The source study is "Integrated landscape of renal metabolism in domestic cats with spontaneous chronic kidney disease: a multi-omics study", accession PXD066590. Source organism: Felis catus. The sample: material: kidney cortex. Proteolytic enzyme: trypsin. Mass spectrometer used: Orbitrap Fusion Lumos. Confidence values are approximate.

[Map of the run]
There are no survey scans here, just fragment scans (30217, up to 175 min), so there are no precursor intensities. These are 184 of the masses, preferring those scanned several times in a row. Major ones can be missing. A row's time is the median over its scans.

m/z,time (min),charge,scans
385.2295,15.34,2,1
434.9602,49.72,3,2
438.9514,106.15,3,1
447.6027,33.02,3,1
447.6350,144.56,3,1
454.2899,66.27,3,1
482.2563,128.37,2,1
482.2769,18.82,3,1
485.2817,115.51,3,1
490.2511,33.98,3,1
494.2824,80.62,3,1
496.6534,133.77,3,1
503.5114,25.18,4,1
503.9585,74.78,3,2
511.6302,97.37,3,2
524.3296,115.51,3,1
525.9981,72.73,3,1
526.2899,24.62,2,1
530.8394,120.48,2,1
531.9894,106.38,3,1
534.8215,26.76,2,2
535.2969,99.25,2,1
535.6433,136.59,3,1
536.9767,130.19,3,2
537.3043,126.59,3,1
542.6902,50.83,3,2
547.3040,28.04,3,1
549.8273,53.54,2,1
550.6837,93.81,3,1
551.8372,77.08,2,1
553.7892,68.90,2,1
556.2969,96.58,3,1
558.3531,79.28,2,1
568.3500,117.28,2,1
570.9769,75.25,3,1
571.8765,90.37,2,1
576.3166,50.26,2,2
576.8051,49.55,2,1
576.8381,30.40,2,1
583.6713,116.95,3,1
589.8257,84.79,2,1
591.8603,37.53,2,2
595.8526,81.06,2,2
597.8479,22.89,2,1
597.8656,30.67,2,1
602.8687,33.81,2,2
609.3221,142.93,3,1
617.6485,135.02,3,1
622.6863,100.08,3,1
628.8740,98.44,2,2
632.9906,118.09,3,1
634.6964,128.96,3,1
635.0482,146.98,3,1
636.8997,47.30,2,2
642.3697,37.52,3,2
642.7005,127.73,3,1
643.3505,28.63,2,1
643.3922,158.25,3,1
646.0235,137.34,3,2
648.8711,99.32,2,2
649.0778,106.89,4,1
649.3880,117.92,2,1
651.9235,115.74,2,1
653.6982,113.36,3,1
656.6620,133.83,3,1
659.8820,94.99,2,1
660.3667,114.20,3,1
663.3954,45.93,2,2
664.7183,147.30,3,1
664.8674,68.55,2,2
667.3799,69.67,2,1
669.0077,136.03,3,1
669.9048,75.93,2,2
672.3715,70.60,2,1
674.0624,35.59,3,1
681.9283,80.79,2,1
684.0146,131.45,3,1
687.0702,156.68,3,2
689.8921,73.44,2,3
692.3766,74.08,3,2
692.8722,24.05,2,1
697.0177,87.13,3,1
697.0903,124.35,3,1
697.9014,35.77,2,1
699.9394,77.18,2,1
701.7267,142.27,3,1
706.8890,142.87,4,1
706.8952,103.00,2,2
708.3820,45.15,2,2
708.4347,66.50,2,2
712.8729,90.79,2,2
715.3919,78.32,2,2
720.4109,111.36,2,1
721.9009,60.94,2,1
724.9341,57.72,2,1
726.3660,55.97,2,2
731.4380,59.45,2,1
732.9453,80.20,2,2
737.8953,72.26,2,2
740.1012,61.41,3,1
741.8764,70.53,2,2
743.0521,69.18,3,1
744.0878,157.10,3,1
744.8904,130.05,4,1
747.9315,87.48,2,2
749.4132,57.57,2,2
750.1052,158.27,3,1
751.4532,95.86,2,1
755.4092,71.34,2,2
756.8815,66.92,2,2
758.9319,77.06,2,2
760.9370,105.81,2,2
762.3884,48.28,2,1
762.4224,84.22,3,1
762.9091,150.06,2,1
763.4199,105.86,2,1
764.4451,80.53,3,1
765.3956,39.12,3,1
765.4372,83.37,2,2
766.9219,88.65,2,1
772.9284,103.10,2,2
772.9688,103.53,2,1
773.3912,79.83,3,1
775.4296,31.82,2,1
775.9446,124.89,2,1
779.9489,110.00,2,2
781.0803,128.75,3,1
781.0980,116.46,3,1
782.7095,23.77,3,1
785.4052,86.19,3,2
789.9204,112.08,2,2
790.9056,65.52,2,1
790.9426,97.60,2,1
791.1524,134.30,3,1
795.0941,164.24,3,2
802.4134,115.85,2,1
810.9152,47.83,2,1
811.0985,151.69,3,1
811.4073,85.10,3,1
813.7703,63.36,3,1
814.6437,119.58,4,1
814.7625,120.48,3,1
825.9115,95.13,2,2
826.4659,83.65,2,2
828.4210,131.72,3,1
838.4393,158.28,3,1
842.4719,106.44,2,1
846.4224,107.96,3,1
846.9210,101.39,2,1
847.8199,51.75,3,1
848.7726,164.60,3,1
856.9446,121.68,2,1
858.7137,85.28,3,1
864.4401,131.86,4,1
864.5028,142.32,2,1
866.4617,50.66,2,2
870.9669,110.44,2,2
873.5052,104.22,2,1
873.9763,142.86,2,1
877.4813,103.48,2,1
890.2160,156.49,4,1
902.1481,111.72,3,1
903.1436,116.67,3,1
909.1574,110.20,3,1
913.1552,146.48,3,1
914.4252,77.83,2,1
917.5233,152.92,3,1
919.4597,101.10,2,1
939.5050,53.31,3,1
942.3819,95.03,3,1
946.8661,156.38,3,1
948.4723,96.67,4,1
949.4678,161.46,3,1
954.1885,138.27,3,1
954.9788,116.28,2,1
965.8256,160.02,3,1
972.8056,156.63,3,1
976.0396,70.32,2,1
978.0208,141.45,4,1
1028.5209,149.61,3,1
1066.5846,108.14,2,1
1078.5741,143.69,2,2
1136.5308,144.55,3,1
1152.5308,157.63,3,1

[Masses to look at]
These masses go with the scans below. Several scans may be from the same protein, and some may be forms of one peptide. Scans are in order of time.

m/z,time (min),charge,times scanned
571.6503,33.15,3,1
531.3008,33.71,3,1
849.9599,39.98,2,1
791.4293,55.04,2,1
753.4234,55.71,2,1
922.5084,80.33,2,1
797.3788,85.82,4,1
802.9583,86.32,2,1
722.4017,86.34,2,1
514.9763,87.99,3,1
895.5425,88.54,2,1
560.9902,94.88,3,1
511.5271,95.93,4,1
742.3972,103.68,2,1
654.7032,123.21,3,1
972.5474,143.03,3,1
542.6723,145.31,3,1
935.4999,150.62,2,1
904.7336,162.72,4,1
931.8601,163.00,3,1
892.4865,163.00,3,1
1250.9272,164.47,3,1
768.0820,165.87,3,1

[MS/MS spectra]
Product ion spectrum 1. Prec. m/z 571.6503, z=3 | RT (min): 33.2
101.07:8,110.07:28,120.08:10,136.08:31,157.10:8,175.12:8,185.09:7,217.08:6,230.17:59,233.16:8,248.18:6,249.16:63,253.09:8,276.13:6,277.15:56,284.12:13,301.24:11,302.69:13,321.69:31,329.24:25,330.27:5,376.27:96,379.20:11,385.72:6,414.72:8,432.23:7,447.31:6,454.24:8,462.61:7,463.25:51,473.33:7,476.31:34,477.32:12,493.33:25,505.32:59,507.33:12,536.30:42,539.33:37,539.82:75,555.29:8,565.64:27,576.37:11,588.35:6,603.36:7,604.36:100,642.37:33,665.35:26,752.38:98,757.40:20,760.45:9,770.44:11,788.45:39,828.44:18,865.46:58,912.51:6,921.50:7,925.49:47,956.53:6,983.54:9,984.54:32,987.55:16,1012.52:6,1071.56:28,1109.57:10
ID: (+229.16)-VFQPSPADHEK(+229.16) [99%]
Fragment ions: b3 at 604.36, y1 at 376.27, y2 at 505.32, intact tag at 230.17, y6++ at 463.25, y6 at 925.49, b5 at 788.45, b2 at 476.31, y3 at 642.37, y3++ at 321.69, b8 at 1071.56, imm H at 110.07, p-H2O+++ at 565.64, b1 at 329.24, y4 at 757.40, y5 at 828.44, int PAD at 284.12, b5-H2O at 770.44, a1 at 301.24, a3 at 576.37, y4++ at 379.20, y8 at 1109.57, imm F at 120.08, a5 at 760.45, y5++ at 414.72, int PS-CO at 157.10, imm Q at 101.07, y6-H2O++ at 454.24, y8++ at 555.29, int DH at 253.09, int PS at 185.09, b7 at 956.53, y7 at 1012.52, int FQ at 276.13

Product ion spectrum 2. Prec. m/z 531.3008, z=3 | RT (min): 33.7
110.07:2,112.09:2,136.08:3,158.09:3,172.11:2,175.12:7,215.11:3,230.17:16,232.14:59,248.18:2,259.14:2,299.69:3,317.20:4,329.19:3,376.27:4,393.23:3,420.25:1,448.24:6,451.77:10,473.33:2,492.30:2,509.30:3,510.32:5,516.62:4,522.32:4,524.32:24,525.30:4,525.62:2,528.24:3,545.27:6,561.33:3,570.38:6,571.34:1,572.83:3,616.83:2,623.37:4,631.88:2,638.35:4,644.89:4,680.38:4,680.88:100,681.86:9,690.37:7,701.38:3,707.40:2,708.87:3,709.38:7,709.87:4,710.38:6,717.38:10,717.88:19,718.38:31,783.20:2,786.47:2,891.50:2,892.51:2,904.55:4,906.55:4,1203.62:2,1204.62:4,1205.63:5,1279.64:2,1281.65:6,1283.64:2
ID: (+229.16)-SMLEK(+229.16)PTDGR [99%]
Fragment ions: b8++ at 680.88, y2 at 232.14, b5++ at 524.32, intact tag at 230.17, y6++ at 451.77, b4 at 690.37, b9++ at 709.38, y1 at 175.12, b2 at 448.24, y5 at 545.27, b7++ at 623.37, y9++ at 638.35, b1 at 317.20, p-H2O+++ at 525.30, b3 at 561.33, y1-NH3 at 158.09, y5-NH3 at 528.24, y8++ at 572.83, y2-NH3 at 215.11, imm R-NH3 at 112.09, a2 at 420.25

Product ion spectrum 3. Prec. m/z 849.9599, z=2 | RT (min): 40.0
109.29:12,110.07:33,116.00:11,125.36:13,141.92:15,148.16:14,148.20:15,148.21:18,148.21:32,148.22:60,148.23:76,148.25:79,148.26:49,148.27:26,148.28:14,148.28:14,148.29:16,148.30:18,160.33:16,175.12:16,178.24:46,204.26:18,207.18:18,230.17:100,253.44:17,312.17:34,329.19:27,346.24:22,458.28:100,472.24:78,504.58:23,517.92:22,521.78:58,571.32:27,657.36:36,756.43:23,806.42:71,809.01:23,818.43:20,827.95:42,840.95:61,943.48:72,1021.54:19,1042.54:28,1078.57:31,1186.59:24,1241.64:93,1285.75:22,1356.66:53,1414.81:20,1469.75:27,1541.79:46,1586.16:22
ID: (+229.16)-LDYGQHVVAGTPGR [99%]
Fragment ions: intact tag at 230.17, b2 at 458.28, y12 at 1241.64, b6 at 943.48, b5 at 806.42, p-H2O++ at 840.95, b7++ at 521.78, y13 at 1356.66, y7 at 657.36, y3-NH3 at 312.17, imm H at 110.07, y11 at 1078.57, b7 at 1042.54, b8++ at 571.32, y3 at 329.19, y8 at 756.43, y10 at 1021.54, y1 at 175.12

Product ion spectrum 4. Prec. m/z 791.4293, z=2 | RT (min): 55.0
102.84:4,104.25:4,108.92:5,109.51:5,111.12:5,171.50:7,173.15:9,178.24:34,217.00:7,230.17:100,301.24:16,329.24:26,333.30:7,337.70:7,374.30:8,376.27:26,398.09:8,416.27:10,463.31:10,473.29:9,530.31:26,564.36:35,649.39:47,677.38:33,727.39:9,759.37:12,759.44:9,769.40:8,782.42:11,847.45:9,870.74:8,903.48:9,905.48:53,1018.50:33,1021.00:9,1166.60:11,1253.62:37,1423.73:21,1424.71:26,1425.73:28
ID: (+229.16)-VSGGFPEDTSK(+229.16) [99%]
Fragment ions: intact tag at 230.17, y6 at 905.48, a5 at 649.39, y10 at 1253.62, y3 at 564.36, b8 at 1018.50, b5 at 677.38, b1 at 329.24, y1 at 376.27, b4 at 530.31, a1 at 301.24, p-H2O++ at 782.42, y9 at 1166.60, y2 at 463.31, b2 at 416.27, b7 at 903.48, b3 at 473.29

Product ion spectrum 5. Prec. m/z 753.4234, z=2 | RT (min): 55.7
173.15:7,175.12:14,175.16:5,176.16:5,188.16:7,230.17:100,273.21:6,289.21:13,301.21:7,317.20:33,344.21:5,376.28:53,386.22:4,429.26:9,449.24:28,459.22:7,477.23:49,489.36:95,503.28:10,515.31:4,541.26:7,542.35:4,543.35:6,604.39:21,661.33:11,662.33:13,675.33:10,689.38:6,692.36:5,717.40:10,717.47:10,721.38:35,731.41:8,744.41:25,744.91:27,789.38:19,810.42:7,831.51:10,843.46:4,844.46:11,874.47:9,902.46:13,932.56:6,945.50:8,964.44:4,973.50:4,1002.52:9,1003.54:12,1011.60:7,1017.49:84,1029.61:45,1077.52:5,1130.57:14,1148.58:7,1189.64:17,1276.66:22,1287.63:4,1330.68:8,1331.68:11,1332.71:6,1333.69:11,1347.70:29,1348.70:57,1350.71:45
ID: (+229.16)-SC(+57.02)PTNLDIK(+229.16) [99%]
Fragment ions: intact tag at 230.17, y2 at 489.36, b7 at 1017.49, y1 at 376.28, b2 at 477.23, y7 at 1029.61, b1 at 317.20, a2 at 449.24, p-NH3++ at 744.91, p-H2O++ at 744.41, y3 at 604.39, b5 at 789.38, y8 at 1189.64, b8 at 1130.57, b6 at 902.46, a1 at 289.21, y4 at 717.47, y5 at 831.51, b4 at 675.33, a6 at 874.47, int PTNLD at 541.26, y7-H2O at 1011.60, b2-H2O at 459.22, y6 at 932.56, y7++ at 515.31

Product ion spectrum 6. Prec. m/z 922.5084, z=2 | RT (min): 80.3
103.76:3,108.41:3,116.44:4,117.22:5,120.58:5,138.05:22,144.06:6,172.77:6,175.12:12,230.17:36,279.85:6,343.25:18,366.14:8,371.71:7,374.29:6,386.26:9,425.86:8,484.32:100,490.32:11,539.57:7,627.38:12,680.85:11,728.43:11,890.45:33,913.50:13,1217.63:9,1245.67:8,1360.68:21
ID: (+229.16)-IFHTVTTTDDPVIR [99%]
Fragment ions: y4 at 484.32, intact tag at 230.17, b10 at 1360.68, b1 at 343.25, p-H2O++ at 913.50, b3 at 627.38, y1 at 175.12, b4 at 728.43, b10++ at 680.85, b2 at 490.32, y11 at 1217.63, b9 at 1245.67

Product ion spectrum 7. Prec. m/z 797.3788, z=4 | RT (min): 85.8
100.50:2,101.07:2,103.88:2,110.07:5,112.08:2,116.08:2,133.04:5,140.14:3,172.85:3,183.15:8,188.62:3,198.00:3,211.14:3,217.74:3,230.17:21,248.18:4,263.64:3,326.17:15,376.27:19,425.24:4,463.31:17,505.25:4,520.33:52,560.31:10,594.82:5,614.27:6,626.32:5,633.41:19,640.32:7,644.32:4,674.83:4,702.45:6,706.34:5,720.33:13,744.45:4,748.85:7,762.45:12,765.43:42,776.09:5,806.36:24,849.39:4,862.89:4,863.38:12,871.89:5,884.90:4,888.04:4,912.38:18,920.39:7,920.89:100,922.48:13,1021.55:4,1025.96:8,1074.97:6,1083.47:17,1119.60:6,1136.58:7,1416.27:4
ID: (+229.16)-K(+229.16)DNSTDC(+57.02)C(+57.02)GDNDPIDVC(+57.02)EIGSK(+229.16) [99%]
Fragment ions: b12++ at 920.89, y3 at 520.33, b10++ at 806.36, intact tag at 230.17, y4 at 633.41, y1 at 376.27, b12-NH3++ at 912.38, b15++ at 1083.47, y2 at 463.31, int DPI at 326.17, b8++ at 720.33, y6 at 922.48, b11++ at 863.38, y5 at 762.45, b6++ at 560.31, int PI-CO at 183.15, b14++ at 1025.96, y8 at 1136.58, b9++ at 748.85, b7++ at 640.32, b2 at 702.45, b6 at 1119.60, b15-NH3++ at 1074.97, imm C(cam) at 133.04, y5-H2O at 744.45, y7 at 1021.55, int PIDV at 425.24, int PI at 211.14

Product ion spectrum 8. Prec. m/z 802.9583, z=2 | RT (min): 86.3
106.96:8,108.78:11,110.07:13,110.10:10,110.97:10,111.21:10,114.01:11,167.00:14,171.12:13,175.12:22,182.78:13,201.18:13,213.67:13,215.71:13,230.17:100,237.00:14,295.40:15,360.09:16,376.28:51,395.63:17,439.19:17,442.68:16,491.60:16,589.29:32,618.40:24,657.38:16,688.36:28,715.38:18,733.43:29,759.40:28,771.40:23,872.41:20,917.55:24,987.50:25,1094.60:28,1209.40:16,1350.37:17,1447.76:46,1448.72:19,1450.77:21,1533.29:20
ID: (+229.16)-AC(+57.02)QVALDEIK(+229.16) [99%]
Fragment ions: intact tag at 230.17, y1 at 376.28, b3 at 589.29, y4 at 733.43, b4 at 688.36, b5 at 759.40, b7 at 987.50, y6 at 917.55, y3 at 618.40

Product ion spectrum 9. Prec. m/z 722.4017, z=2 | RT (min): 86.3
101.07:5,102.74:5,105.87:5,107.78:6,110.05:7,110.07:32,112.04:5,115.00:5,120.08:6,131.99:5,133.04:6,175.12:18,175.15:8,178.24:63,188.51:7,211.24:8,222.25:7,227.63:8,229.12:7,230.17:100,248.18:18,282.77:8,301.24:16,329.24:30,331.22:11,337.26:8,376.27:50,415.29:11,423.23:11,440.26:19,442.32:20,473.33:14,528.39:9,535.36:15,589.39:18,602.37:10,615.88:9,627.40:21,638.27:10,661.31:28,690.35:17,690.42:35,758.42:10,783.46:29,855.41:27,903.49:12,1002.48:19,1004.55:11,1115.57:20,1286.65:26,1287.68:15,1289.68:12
ID: (+229.16)-VLFPGC(+57.02)TPPAR [99%]
Fragment ions: intact tag at 230.17, b1 at 329.24, y8 at 855.41, b2 at 442.32, y10 at 1115.57, y9 at 1002.48, y4 at 440.26, b3 at 589.39, y1 at 175.12, a1 at 301.24, b6 at 903.49, b7 at 1004.55, y4-NH3 at 423.23, imm F at 120.08, imm C(cam) at 133.04

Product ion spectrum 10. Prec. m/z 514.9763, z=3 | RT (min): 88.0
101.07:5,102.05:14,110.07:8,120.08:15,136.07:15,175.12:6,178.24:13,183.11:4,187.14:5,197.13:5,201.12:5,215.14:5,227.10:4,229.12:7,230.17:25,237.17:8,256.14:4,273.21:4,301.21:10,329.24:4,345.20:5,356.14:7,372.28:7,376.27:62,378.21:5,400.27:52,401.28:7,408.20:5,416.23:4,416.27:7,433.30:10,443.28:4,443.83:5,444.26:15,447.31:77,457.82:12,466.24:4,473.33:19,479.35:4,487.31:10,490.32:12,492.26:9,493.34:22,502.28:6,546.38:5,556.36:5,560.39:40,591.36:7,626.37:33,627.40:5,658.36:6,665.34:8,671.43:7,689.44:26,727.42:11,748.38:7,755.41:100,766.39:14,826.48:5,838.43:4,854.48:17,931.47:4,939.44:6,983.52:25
ID: (+229.16)-AVPEEVELAK(+229.16) [99%]
Fragment ions: b5 at 755.41, y2 at 447.31, y1 at 376.27, b2 at 400.27, y3 at 560.39, b4 at 626.37, y4 at 689.44, intact tag at 230.17, b7 at 983.52, b6 at 854.48, imm E at 102.05, a5 at 727.42, b1 at 301.21, int PEE at 356.14, int EV at 229.12, a2 at 372.28, y4-H2O at 671.43, int VP at 197.13, a6 at 826.48, int EV-CO at 201.12, a1 at 273.21, int PE at 227.10

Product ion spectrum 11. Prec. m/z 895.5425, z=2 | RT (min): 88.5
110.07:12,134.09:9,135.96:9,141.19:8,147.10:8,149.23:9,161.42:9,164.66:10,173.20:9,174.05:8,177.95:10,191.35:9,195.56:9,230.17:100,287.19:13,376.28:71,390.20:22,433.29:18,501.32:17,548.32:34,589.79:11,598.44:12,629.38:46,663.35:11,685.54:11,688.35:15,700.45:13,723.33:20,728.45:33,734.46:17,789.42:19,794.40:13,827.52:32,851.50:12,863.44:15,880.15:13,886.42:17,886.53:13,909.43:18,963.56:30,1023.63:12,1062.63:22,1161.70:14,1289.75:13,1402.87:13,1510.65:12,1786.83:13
ID: (+229.16)-GTIQVVTQGTSLK(+229.16) [99%]
Fragment ions: intact tag at 230.17, y1 at 376.28, b4 at 629.38, b5 at 728.45, b6 at 827.52, y7 at 963.56, y8 at 1062.63, b3 at 501.32, y5 at 734.46, y9 at 1161.70, p-H2O++ at 886.53, y10 at 1289.75, a5 at 700.45, b1 at 287.19

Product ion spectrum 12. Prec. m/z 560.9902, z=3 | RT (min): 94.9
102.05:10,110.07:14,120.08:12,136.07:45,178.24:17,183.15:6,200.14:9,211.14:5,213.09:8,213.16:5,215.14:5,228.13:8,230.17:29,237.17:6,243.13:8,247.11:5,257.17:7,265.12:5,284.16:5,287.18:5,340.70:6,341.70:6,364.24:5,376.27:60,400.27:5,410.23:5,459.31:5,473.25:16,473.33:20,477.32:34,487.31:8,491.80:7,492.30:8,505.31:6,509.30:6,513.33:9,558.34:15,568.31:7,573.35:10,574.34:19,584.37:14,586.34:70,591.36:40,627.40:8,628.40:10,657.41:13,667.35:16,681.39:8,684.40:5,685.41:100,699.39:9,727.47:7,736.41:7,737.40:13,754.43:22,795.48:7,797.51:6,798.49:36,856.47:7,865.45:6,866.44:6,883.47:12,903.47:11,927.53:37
ID: (+229.16)-GEGLVLEYNTK(+229.16) [99%]
Fragment ions: b5 at 685.41, b4 at 586.34, y1 at 376.27, imm Y at 136.07, y3 at 591.36, b7 at 927.53, b6 at 798.49, y2 at 477.32, intact tag at 230.17, y4 at 754.43, y3-NH3 at 574.34, b3 at 473.25, a4 at 558.34, a5 at 657.41, y4-NH3 at 737.40, y5 at 883.47, y3-H2O at 573.35, imm E at 102.05, int LE at 243.13, y4-H2O at 736.41, y5-H2O at 865.45, y5-NH3 at 866.44, y2-H2O at 459.31, y3-H2O++ at 287.18, int LV at 213.16, int LE-CO at 215.14

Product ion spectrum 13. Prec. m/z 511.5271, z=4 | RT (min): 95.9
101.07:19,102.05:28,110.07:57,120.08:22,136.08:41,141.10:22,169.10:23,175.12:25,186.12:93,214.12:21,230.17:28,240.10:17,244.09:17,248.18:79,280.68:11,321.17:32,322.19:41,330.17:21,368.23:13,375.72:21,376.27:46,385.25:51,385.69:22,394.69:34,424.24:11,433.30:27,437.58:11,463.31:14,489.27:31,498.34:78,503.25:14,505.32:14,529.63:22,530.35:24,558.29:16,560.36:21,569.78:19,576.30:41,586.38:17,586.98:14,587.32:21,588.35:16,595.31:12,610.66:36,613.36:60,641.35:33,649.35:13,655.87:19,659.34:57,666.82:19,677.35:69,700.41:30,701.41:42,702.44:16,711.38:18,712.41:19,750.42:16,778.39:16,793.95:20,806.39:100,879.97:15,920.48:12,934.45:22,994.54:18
ID: (+229.16)-NVAGDYISPFHDIPLR [90%]
Fragment ions: y4 at 498.34, y5 at 613.36, imm H at 110.07, y3 at 385.25, imm Y at 136.08, intact tag at 230.17, y1 at 175.12, imm F at 120.08, y6++ at 375.72, y8 at 994.54, int AGD at 244.09, y6 at 750.42, y3-NH3 at 368.23

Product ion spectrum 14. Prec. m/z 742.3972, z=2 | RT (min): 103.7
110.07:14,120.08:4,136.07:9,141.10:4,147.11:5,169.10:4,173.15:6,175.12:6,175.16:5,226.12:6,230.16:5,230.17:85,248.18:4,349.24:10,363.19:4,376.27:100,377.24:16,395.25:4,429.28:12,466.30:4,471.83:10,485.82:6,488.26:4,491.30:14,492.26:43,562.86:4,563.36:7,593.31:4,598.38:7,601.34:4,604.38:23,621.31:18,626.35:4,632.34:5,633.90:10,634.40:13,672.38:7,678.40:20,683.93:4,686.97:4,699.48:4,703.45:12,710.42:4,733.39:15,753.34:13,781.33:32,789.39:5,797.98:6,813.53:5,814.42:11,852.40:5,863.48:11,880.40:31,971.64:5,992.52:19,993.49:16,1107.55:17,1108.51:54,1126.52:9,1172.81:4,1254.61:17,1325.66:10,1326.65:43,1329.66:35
ID: (+229.16)-FDEC(+57.02)VLDK(+229.16) [99%]
Fragment ions: y1 at 376.27, intact tag at 230.17, b7 at 1108.51, b2 at 492.26, b4 at 781.33, b5 at 880.40, y3 at 604.38, y6 at 992.52, b3 at 621.31, y7 at 1107.55, b1 at 377.24, b6 at 993.49, p-H2O++ at 733.39, y2 at 491.30, a4 at 753.34, y4 at 703.45, y5 at 863.48, a1 at 349.24, a5 at 852.40, y6-NH3++ at 488.26, a3 at 593.31, imm F at 120.08

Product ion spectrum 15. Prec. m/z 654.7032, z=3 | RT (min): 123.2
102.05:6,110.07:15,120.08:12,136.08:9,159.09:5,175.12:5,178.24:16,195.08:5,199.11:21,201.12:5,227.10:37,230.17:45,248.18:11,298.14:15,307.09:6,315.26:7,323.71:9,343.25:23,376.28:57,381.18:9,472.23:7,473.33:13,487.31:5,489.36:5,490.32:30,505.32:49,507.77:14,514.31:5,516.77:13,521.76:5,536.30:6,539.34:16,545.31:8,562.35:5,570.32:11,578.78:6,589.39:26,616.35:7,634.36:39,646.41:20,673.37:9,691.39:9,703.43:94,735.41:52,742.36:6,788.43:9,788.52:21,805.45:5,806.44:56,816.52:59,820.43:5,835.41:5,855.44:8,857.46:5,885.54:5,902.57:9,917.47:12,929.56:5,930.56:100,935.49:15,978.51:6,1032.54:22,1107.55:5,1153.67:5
ID: (+229.16)-IFVGGLNPEATEEK(+229.16) [99%]
Fragment ions: b7 at 930.56, b5 at 703.43, b6 at 816.52, y1 at 376.28, y5 at 806.44, y4 at 735.41, y2 at 505.32, intact tag at 230.17, y3 at 634.36, int PE at 227.10, b2 at 490.32, b3 at 589.39, b1 at 343.25, y7 at 1032.54, int PE-CO at 199.11, a6 at 788.52, b4 at 646.41, y6 at 935.49, int PEA at 298.14, y7-H2O++ at 507.77, y7++ at 516.77, imm F at 120.08, y6-H2O at 917.47, y5-H2O at 788.43, a7 at 902.57, y3-H2O at 616.35, a1 at 315.26, imm E at 102.05, y2-H2O at 487.31

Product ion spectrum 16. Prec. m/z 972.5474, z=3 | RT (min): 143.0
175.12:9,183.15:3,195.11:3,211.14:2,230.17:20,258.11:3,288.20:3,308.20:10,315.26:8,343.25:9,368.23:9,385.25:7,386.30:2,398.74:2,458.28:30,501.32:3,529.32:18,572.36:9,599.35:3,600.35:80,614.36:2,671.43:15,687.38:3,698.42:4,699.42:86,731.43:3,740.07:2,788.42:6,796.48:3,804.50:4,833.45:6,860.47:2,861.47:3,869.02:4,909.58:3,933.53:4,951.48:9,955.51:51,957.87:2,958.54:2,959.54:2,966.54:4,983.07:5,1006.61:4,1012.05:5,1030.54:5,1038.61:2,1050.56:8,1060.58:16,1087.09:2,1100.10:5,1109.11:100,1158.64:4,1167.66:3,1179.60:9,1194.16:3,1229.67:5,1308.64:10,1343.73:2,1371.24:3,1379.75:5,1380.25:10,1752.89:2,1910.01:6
ID: (+229.16)-LDAAVPPLPFK(+229.16)EEVYTSSQPLR [99%]
Fragment ions: y17++ at 1109.11, b5 at 699.42, b4 at 600.35, y14++ at 955.51, b2 at 458.28, intact tag at 230.17, b3 at 529.32, y16++ at 1060.58, a5 at 671.43, int PPL at 308.20, y11 at 1308.64, y10 at 1179.60, b1 at 343.25, y3-NH3 at 368.23, y8 at 951.48, a4 at 572.36, y1 at 175.12, a1 at 315.26, y9 at 1050.56, y3 at 385.25, y14 at 1910.01, y12++ at 833.45, y7 at 788.42, y15++ at 1012.05, y17-H2O++ at 1100.10, b14++ at 983.07, y20++ at 1229.67, p-H2O+++ at 966.54, b13++ at 933.53, b17++ at 1158.64, b11++ at 804.50, b8 at 1006.61, b12++ at 869.02, int DAA at 258.11, a3 at 501.32, b6 at 796.48, int PPLPFK(+229.16) at 909.58, y6 at 687.38, y19++ at 1194.16, int PL-CO at 183.15, int PFK(+229.16)E at 731.43, y2 at 288.20, int PP at 195.11, int PFK(+229.16)EEV at 959.54, int PL at 211.14, int PFK(+229.16)EE at 860.47

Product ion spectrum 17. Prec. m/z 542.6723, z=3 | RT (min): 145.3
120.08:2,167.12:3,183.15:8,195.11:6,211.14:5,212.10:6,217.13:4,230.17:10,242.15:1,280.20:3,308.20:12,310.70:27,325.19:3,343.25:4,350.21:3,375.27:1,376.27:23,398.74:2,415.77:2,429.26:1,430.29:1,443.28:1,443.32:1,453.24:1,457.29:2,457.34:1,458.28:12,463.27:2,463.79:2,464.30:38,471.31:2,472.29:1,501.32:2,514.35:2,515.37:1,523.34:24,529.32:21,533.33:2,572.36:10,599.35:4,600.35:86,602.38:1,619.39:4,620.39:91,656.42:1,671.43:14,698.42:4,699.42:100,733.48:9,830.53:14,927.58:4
Against scan 16, the neutral mass is about 1289.63 Da lighter. Shared peaks include that scan's b1, b2, b3, b4 and b5. Moved by the same mass, divided by the ion's charge: scan 16's y14 to 620.39 (y3 here), y14++ to 310.70 (y3++ here), y16++ to 415.77 (y5++ here), y17++ to 464.30 (y6++ here).
ID: (+229.16)-LDAAVPPLPFK(+229.16) [99%]
Fragment ions: b5 at 699.42, y3 at 620.39, b4 at 600.35, y6++ at 464.30, y3++ at 310.70, y2 at 523.34, y1 at 376.27, b3 at 529.32, y5 at 830.53, a5 at 671.43, int PPL at 308.20, b2 at 458.28, a4 at 572.36, intact tag at 230.17, y4 at 733.48, int PL-CO at 183.15, int PP at 195.11, int PL at 211.14, b1 at 343.25, y6 at 927.58, int PP-CO at 167.12, y5++ at 415.77, imm F at 120.08, a3 at 501.32, a2 at 430.29, int AAV at 242.15, y3-H2O at 602.38

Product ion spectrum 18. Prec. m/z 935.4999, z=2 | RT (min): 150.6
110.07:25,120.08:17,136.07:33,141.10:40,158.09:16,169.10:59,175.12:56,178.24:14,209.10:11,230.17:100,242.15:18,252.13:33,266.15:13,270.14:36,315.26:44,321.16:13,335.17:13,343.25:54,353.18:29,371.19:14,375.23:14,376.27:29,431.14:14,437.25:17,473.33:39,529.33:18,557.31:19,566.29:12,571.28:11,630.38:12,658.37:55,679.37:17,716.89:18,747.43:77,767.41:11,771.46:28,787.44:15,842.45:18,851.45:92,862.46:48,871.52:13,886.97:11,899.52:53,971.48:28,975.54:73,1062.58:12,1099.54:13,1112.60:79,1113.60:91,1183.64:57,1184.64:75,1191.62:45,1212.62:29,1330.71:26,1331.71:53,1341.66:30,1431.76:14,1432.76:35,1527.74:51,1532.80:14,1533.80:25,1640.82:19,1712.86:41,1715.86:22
ID: (+229.16)-LWELQYEIEVYR [99%]
Fragment ions: intact tag at 230.17, y1 at 175.12, b3 at 658.37, b1 at 343.25, b5 at 899.52, y11 at 1527.74, b7 at 1191.62, a1 at 315.26, imm Y at 136.07, y10 at 1341.66, int ELQ-H2O at 353.18, y9 at 1212.62, b4 at 771.46, y7 at 971.48, b10 13C at 1533.80, b2 at 529.33, y3 at 437.25, y5 at 679.37, y1-NH3 at 158.09, int ELQ at 371.19, b10 at 1532.80, y2-NH3 at 321.16, y8 at 1099.54, a5 at 871.52, b6 at 1062.58, a3 at 630.38, y4 at 566.29

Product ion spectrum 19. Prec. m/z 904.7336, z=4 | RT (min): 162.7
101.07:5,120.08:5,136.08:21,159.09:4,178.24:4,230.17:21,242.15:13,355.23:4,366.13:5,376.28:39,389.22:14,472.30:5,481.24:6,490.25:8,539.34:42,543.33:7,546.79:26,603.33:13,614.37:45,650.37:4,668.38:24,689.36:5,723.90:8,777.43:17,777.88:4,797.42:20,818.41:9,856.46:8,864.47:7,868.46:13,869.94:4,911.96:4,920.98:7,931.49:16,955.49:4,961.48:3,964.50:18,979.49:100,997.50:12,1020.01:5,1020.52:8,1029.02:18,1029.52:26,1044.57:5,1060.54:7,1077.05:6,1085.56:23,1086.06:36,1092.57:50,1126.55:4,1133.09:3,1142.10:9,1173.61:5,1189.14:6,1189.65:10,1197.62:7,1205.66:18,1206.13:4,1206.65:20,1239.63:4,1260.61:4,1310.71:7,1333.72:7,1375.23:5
ID: (+229.16)-LEAAYSDLLQLLESEK(+229.16)DLEEAEEYK(+229.16) [99%]
Fragment ions: b7 at 979.49, b8 at 1092.57, b4 at 614.37, y2 at 539.34, y1 at 376.28, y14++ 13C at 1086.06, y13++ 13C at 1029.52, y3 at 668.38, y14++ at 1085.56, imm Y at 136.08, intact tag at 230.17, y4 at 797.42, y13++ at 1029.02, b9 at 1205.66, y12++ at 964.50, b5 at 777.43, int LQ at 242.15, y5 at 868.46, y6 at 997.50, b17++ 13C at 1189.65, y15++ at 1142.10, y10++ at 856.46, y13-H2O++ 13C at 1020.52, y6-H2O++ at 490.25, y11++ at 920.98, b3 at 543.33, y18-NH3++ at 1310.71, b6 at 864.47, y16-NH3++ at 1197.62, b10 at 1333.72, b17++ at 1189.14, y14-NH3++ at 1077.05, y13-H2O++ at 1020.01, int SEK(+229.16)D at 689.36, b2 at 472.30, imm Q at 101.07, int YSD at 366.13, int LLQ at 355.23, y7 at 1126.55, y16++ at 1206.13, y3-H2O at 650.37, y8 at 1239.63, y12-H2O++ at 955.49, b7-H2O at 961.48, y15-H2O++ at 1133.09

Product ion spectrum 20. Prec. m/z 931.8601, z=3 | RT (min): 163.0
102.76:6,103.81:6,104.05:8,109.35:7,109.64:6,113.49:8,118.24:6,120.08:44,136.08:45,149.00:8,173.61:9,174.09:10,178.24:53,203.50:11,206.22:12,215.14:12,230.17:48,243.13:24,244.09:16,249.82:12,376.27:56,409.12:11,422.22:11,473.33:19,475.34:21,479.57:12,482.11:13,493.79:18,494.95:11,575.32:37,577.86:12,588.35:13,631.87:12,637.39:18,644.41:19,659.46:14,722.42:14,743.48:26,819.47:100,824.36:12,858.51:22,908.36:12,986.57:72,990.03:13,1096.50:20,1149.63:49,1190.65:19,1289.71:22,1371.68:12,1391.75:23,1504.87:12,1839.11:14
ID: (+229.16)-ILTSVDQYLELVGNSLPGTTSK(+229.16) [99%]
Fragment ions: y6 at 819.47, b7 at 986.57, y1 at 376.27, b8 at 1149.63, intact tag at 230.17, imm Y at 136.08, b5 at 743.48, int LE at 243.13, b10 at 1391.75, y11 at 1289.71, b6 at 858.51, b4 at 644.41, y10 at 1190.65, int DQ at 244.09, y5 at 722.42, int LT at 215.14

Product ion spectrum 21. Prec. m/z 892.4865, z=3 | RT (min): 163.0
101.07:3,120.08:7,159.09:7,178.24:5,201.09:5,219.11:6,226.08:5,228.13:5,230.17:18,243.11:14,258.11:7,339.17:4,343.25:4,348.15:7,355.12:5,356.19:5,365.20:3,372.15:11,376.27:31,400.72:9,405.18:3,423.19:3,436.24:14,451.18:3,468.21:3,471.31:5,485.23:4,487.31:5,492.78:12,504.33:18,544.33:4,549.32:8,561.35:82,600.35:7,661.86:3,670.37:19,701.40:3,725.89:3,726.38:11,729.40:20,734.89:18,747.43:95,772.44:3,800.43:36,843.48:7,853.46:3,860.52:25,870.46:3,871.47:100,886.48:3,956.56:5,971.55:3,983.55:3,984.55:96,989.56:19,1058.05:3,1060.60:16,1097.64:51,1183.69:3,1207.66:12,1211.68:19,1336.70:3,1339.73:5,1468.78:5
ID: (+229.16)-LQEEAALLNQEFAEIWGQK(+229.16) [99%]
Fragment ions: b6 at 871.47, b7 at 984.55, y4 at 747.43, y3 at 561.35, b8 at 1097.64, b5 at 800.43, y1 at 376.27, y5 at 860.52, b4 at 729.40, y6 at 989.56, b9 at 1211.68, y2 at 504.33, intact tag at 230.17, y7 at 1060.60, int NQ at 243.11, y8 at 1207.66, int NQE at 372.15, int QE at 258.11, imm F at 120.08, imm W at 159.09, a6 at 843.48, int EFA at 348.15, b3 at 600.35, int FA at 219.11, int EA at 201.09, b10 at 1339.73, b2 at 471.31, a7 at 956.56, int LN at 228.13, y2-NH3 at 487.31, b11 at 1468.78, int LNQ at 356.19, b1 at 343.25, y3-NH3 at 544.33, int LNQE at 485.23, y6-H2O at 971.55, int QEF at 405.18, a5 at 772.44, a4 at 701.40, p-H2O+++ at 886.48, b6-H2O at 853.46, y9 at 1336.70, imm Q at 101.07, a9 at 1183.69

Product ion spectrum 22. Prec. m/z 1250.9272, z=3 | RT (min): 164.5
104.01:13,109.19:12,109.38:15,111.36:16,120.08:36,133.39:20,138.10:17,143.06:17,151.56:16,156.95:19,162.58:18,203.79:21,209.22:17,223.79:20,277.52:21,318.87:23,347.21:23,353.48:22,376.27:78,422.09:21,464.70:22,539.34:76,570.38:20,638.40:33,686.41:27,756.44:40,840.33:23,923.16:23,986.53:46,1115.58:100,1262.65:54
ID: (+229.16)-GLLGDATEEFIESLDSTTDEEEDEEEVYK(+229.16) [90%]
Fragment ions: b9 at 1115.58, y1 at 376.27, y2 at 539.34, b10 at 1262.65, b8 at 986.53, b6 at 756.44, imm F at 120.08, y3 at 638.40, b4 at 570.38

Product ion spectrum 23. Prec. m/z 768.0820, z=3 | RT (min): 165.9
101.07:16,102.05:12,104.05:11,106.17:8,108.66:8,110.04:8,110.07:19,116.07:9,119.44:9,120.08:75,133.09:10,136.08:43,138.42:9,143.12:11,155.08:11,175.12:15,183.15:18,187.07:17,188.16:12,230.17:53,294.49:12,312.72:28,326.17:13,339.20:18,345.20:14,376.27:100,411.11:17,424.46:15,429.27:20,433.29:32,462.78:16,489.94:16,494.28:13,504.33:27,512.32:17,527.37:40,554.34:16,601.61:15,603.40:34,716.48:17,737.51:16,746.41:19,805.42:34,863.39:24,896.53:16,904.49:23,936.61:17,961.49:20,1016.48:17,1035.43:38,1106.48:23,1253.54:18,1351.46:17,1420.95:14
ID: (+229.16)-LIAPLQALFAGDIEEMEGR [90%]
Fragment ions: imm F at 120.08, intact tag at 230.17, b3 at 527.37, y9 at 1035.43, y7 at 863.39, y10 at 1106.48, int PLQ at 339.20, y11 at 1253.54, b7 at 936.61, imm Q at 101.07, b5 at 737.51, y1 at 175.12, imm E at 102.05, imm M at 104.05

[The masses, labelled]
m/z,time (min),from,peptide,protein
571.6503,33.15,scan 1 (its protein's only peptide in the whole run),(+229.16)-VFQPSPADHEK(+229.16),RPS3A (rests on one peptide)
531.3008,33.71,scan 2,(+229.16)-SMLEK(+229.16)PTDGR,ACE
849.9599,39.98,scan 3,(+229.16)-LDYGQHVVAGTPGR,EIF4A3
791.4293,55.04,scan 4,(+229.16)-VSGGFPEDTSK(+229.16),STX7
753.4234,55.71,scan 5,(+229.16)-SC(+57.02)PTNLDIK(+229.16),DPYD
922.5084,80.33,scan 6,(+229.16)-IFHTVTTTDDPVIR,EIF3D
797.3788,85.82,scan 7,(+229.16)-K(+229.16)DNSTDC(+57.02)C(+57.02)GDNDPIDVC(+57.02)EIGSK(+229.16),PPA2
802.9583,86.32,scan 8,(+229.16)-AC(+57.02)QVALDEIK(+229.16),ARFGEF2
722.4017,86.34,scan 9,(+229.16)-VLFPGC(+57.02)TPPAR,MAP1S
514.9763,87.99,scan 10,(+229.16)-AVPEEVELAK(+229.16),DPYD
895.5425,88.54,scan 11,(+229.16)-GTIQVVTQGTSLK(+229.16),PHGDH
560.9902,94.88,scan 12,(+229.16)-GEGLVLEYNTK(+229.16),SLC3A1
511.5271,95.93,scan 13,(+229.16)-NVAGDYISPFHDIPLR,PPA2
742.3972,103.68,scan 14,(+229.16)-FDEC(+57.02)VLDK(+229.16),NDUFA8
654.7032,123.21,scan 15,(+229.16)-IFVGGLNPEATEEK(+229.16),Heterogeneous nuclear ribonucleoprotein A/B (Q9XSY6)
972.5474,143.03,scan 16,(+229.16)-LDAAVPPLPFK(+229.16)EEVYTSSQPLR,FAAH
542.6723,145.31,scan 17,(+229.16)-LDAAVPPLPFK(+229.16),FAAH
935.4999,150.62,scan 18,(+229.16)-LWELQYEIEVYR,FAAH
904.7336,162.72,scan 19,(+229.16)-LEAAYSDLLQLLESEK(+229.16)DLEEAEEYK(+229.16),TBCA
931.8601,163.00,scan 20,(+229.16)-ILTSVDQYLELVGNSLPGTTSK(+229.16),NIBAN2
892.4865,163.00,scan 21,(+229.16)-LQEEAALLNQEFAEIWGQK(+229.16),ACE
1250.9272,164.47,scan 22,(+229.16)-GLLGDATEEFIESLDSTTDEEEDEEEVYK(+229.16),UBR4
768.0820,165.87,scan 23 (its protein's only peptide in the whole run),(+229.16)-LIAPLQALFAGDIEEMEGR,ELAC2 (rests on one peptide)

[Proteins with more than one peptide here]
- Scans 2 and 21: 2 peptides of Angiotensin-converting enzyme (ACE, A0ABI7Z7Y4). These scans cover residues 91-109 and 356-365 of its 1316 residues.
- Scans 5 and 10: 2 peptides of Dihydropyrimidine dehydrogenase [NADP(+)] (DPYD, A0ABI7YEE6). These scans cover residues 90-98 and 372-381 of its 1045 residues.
- Scans 7 and 13: 2 peptides of inorganic diphosphatase (PPA2, A0ABI7ZF46). These scans cover residues 60-75 and 161-182 of its 342 residues.
- Scans 16, 17 and 18: 3 peptides of fatty acid amide hydrolase (FAAH, A0ABI8A8D0). These scans cover residues 390-411 and 529-540 of its 664 residues.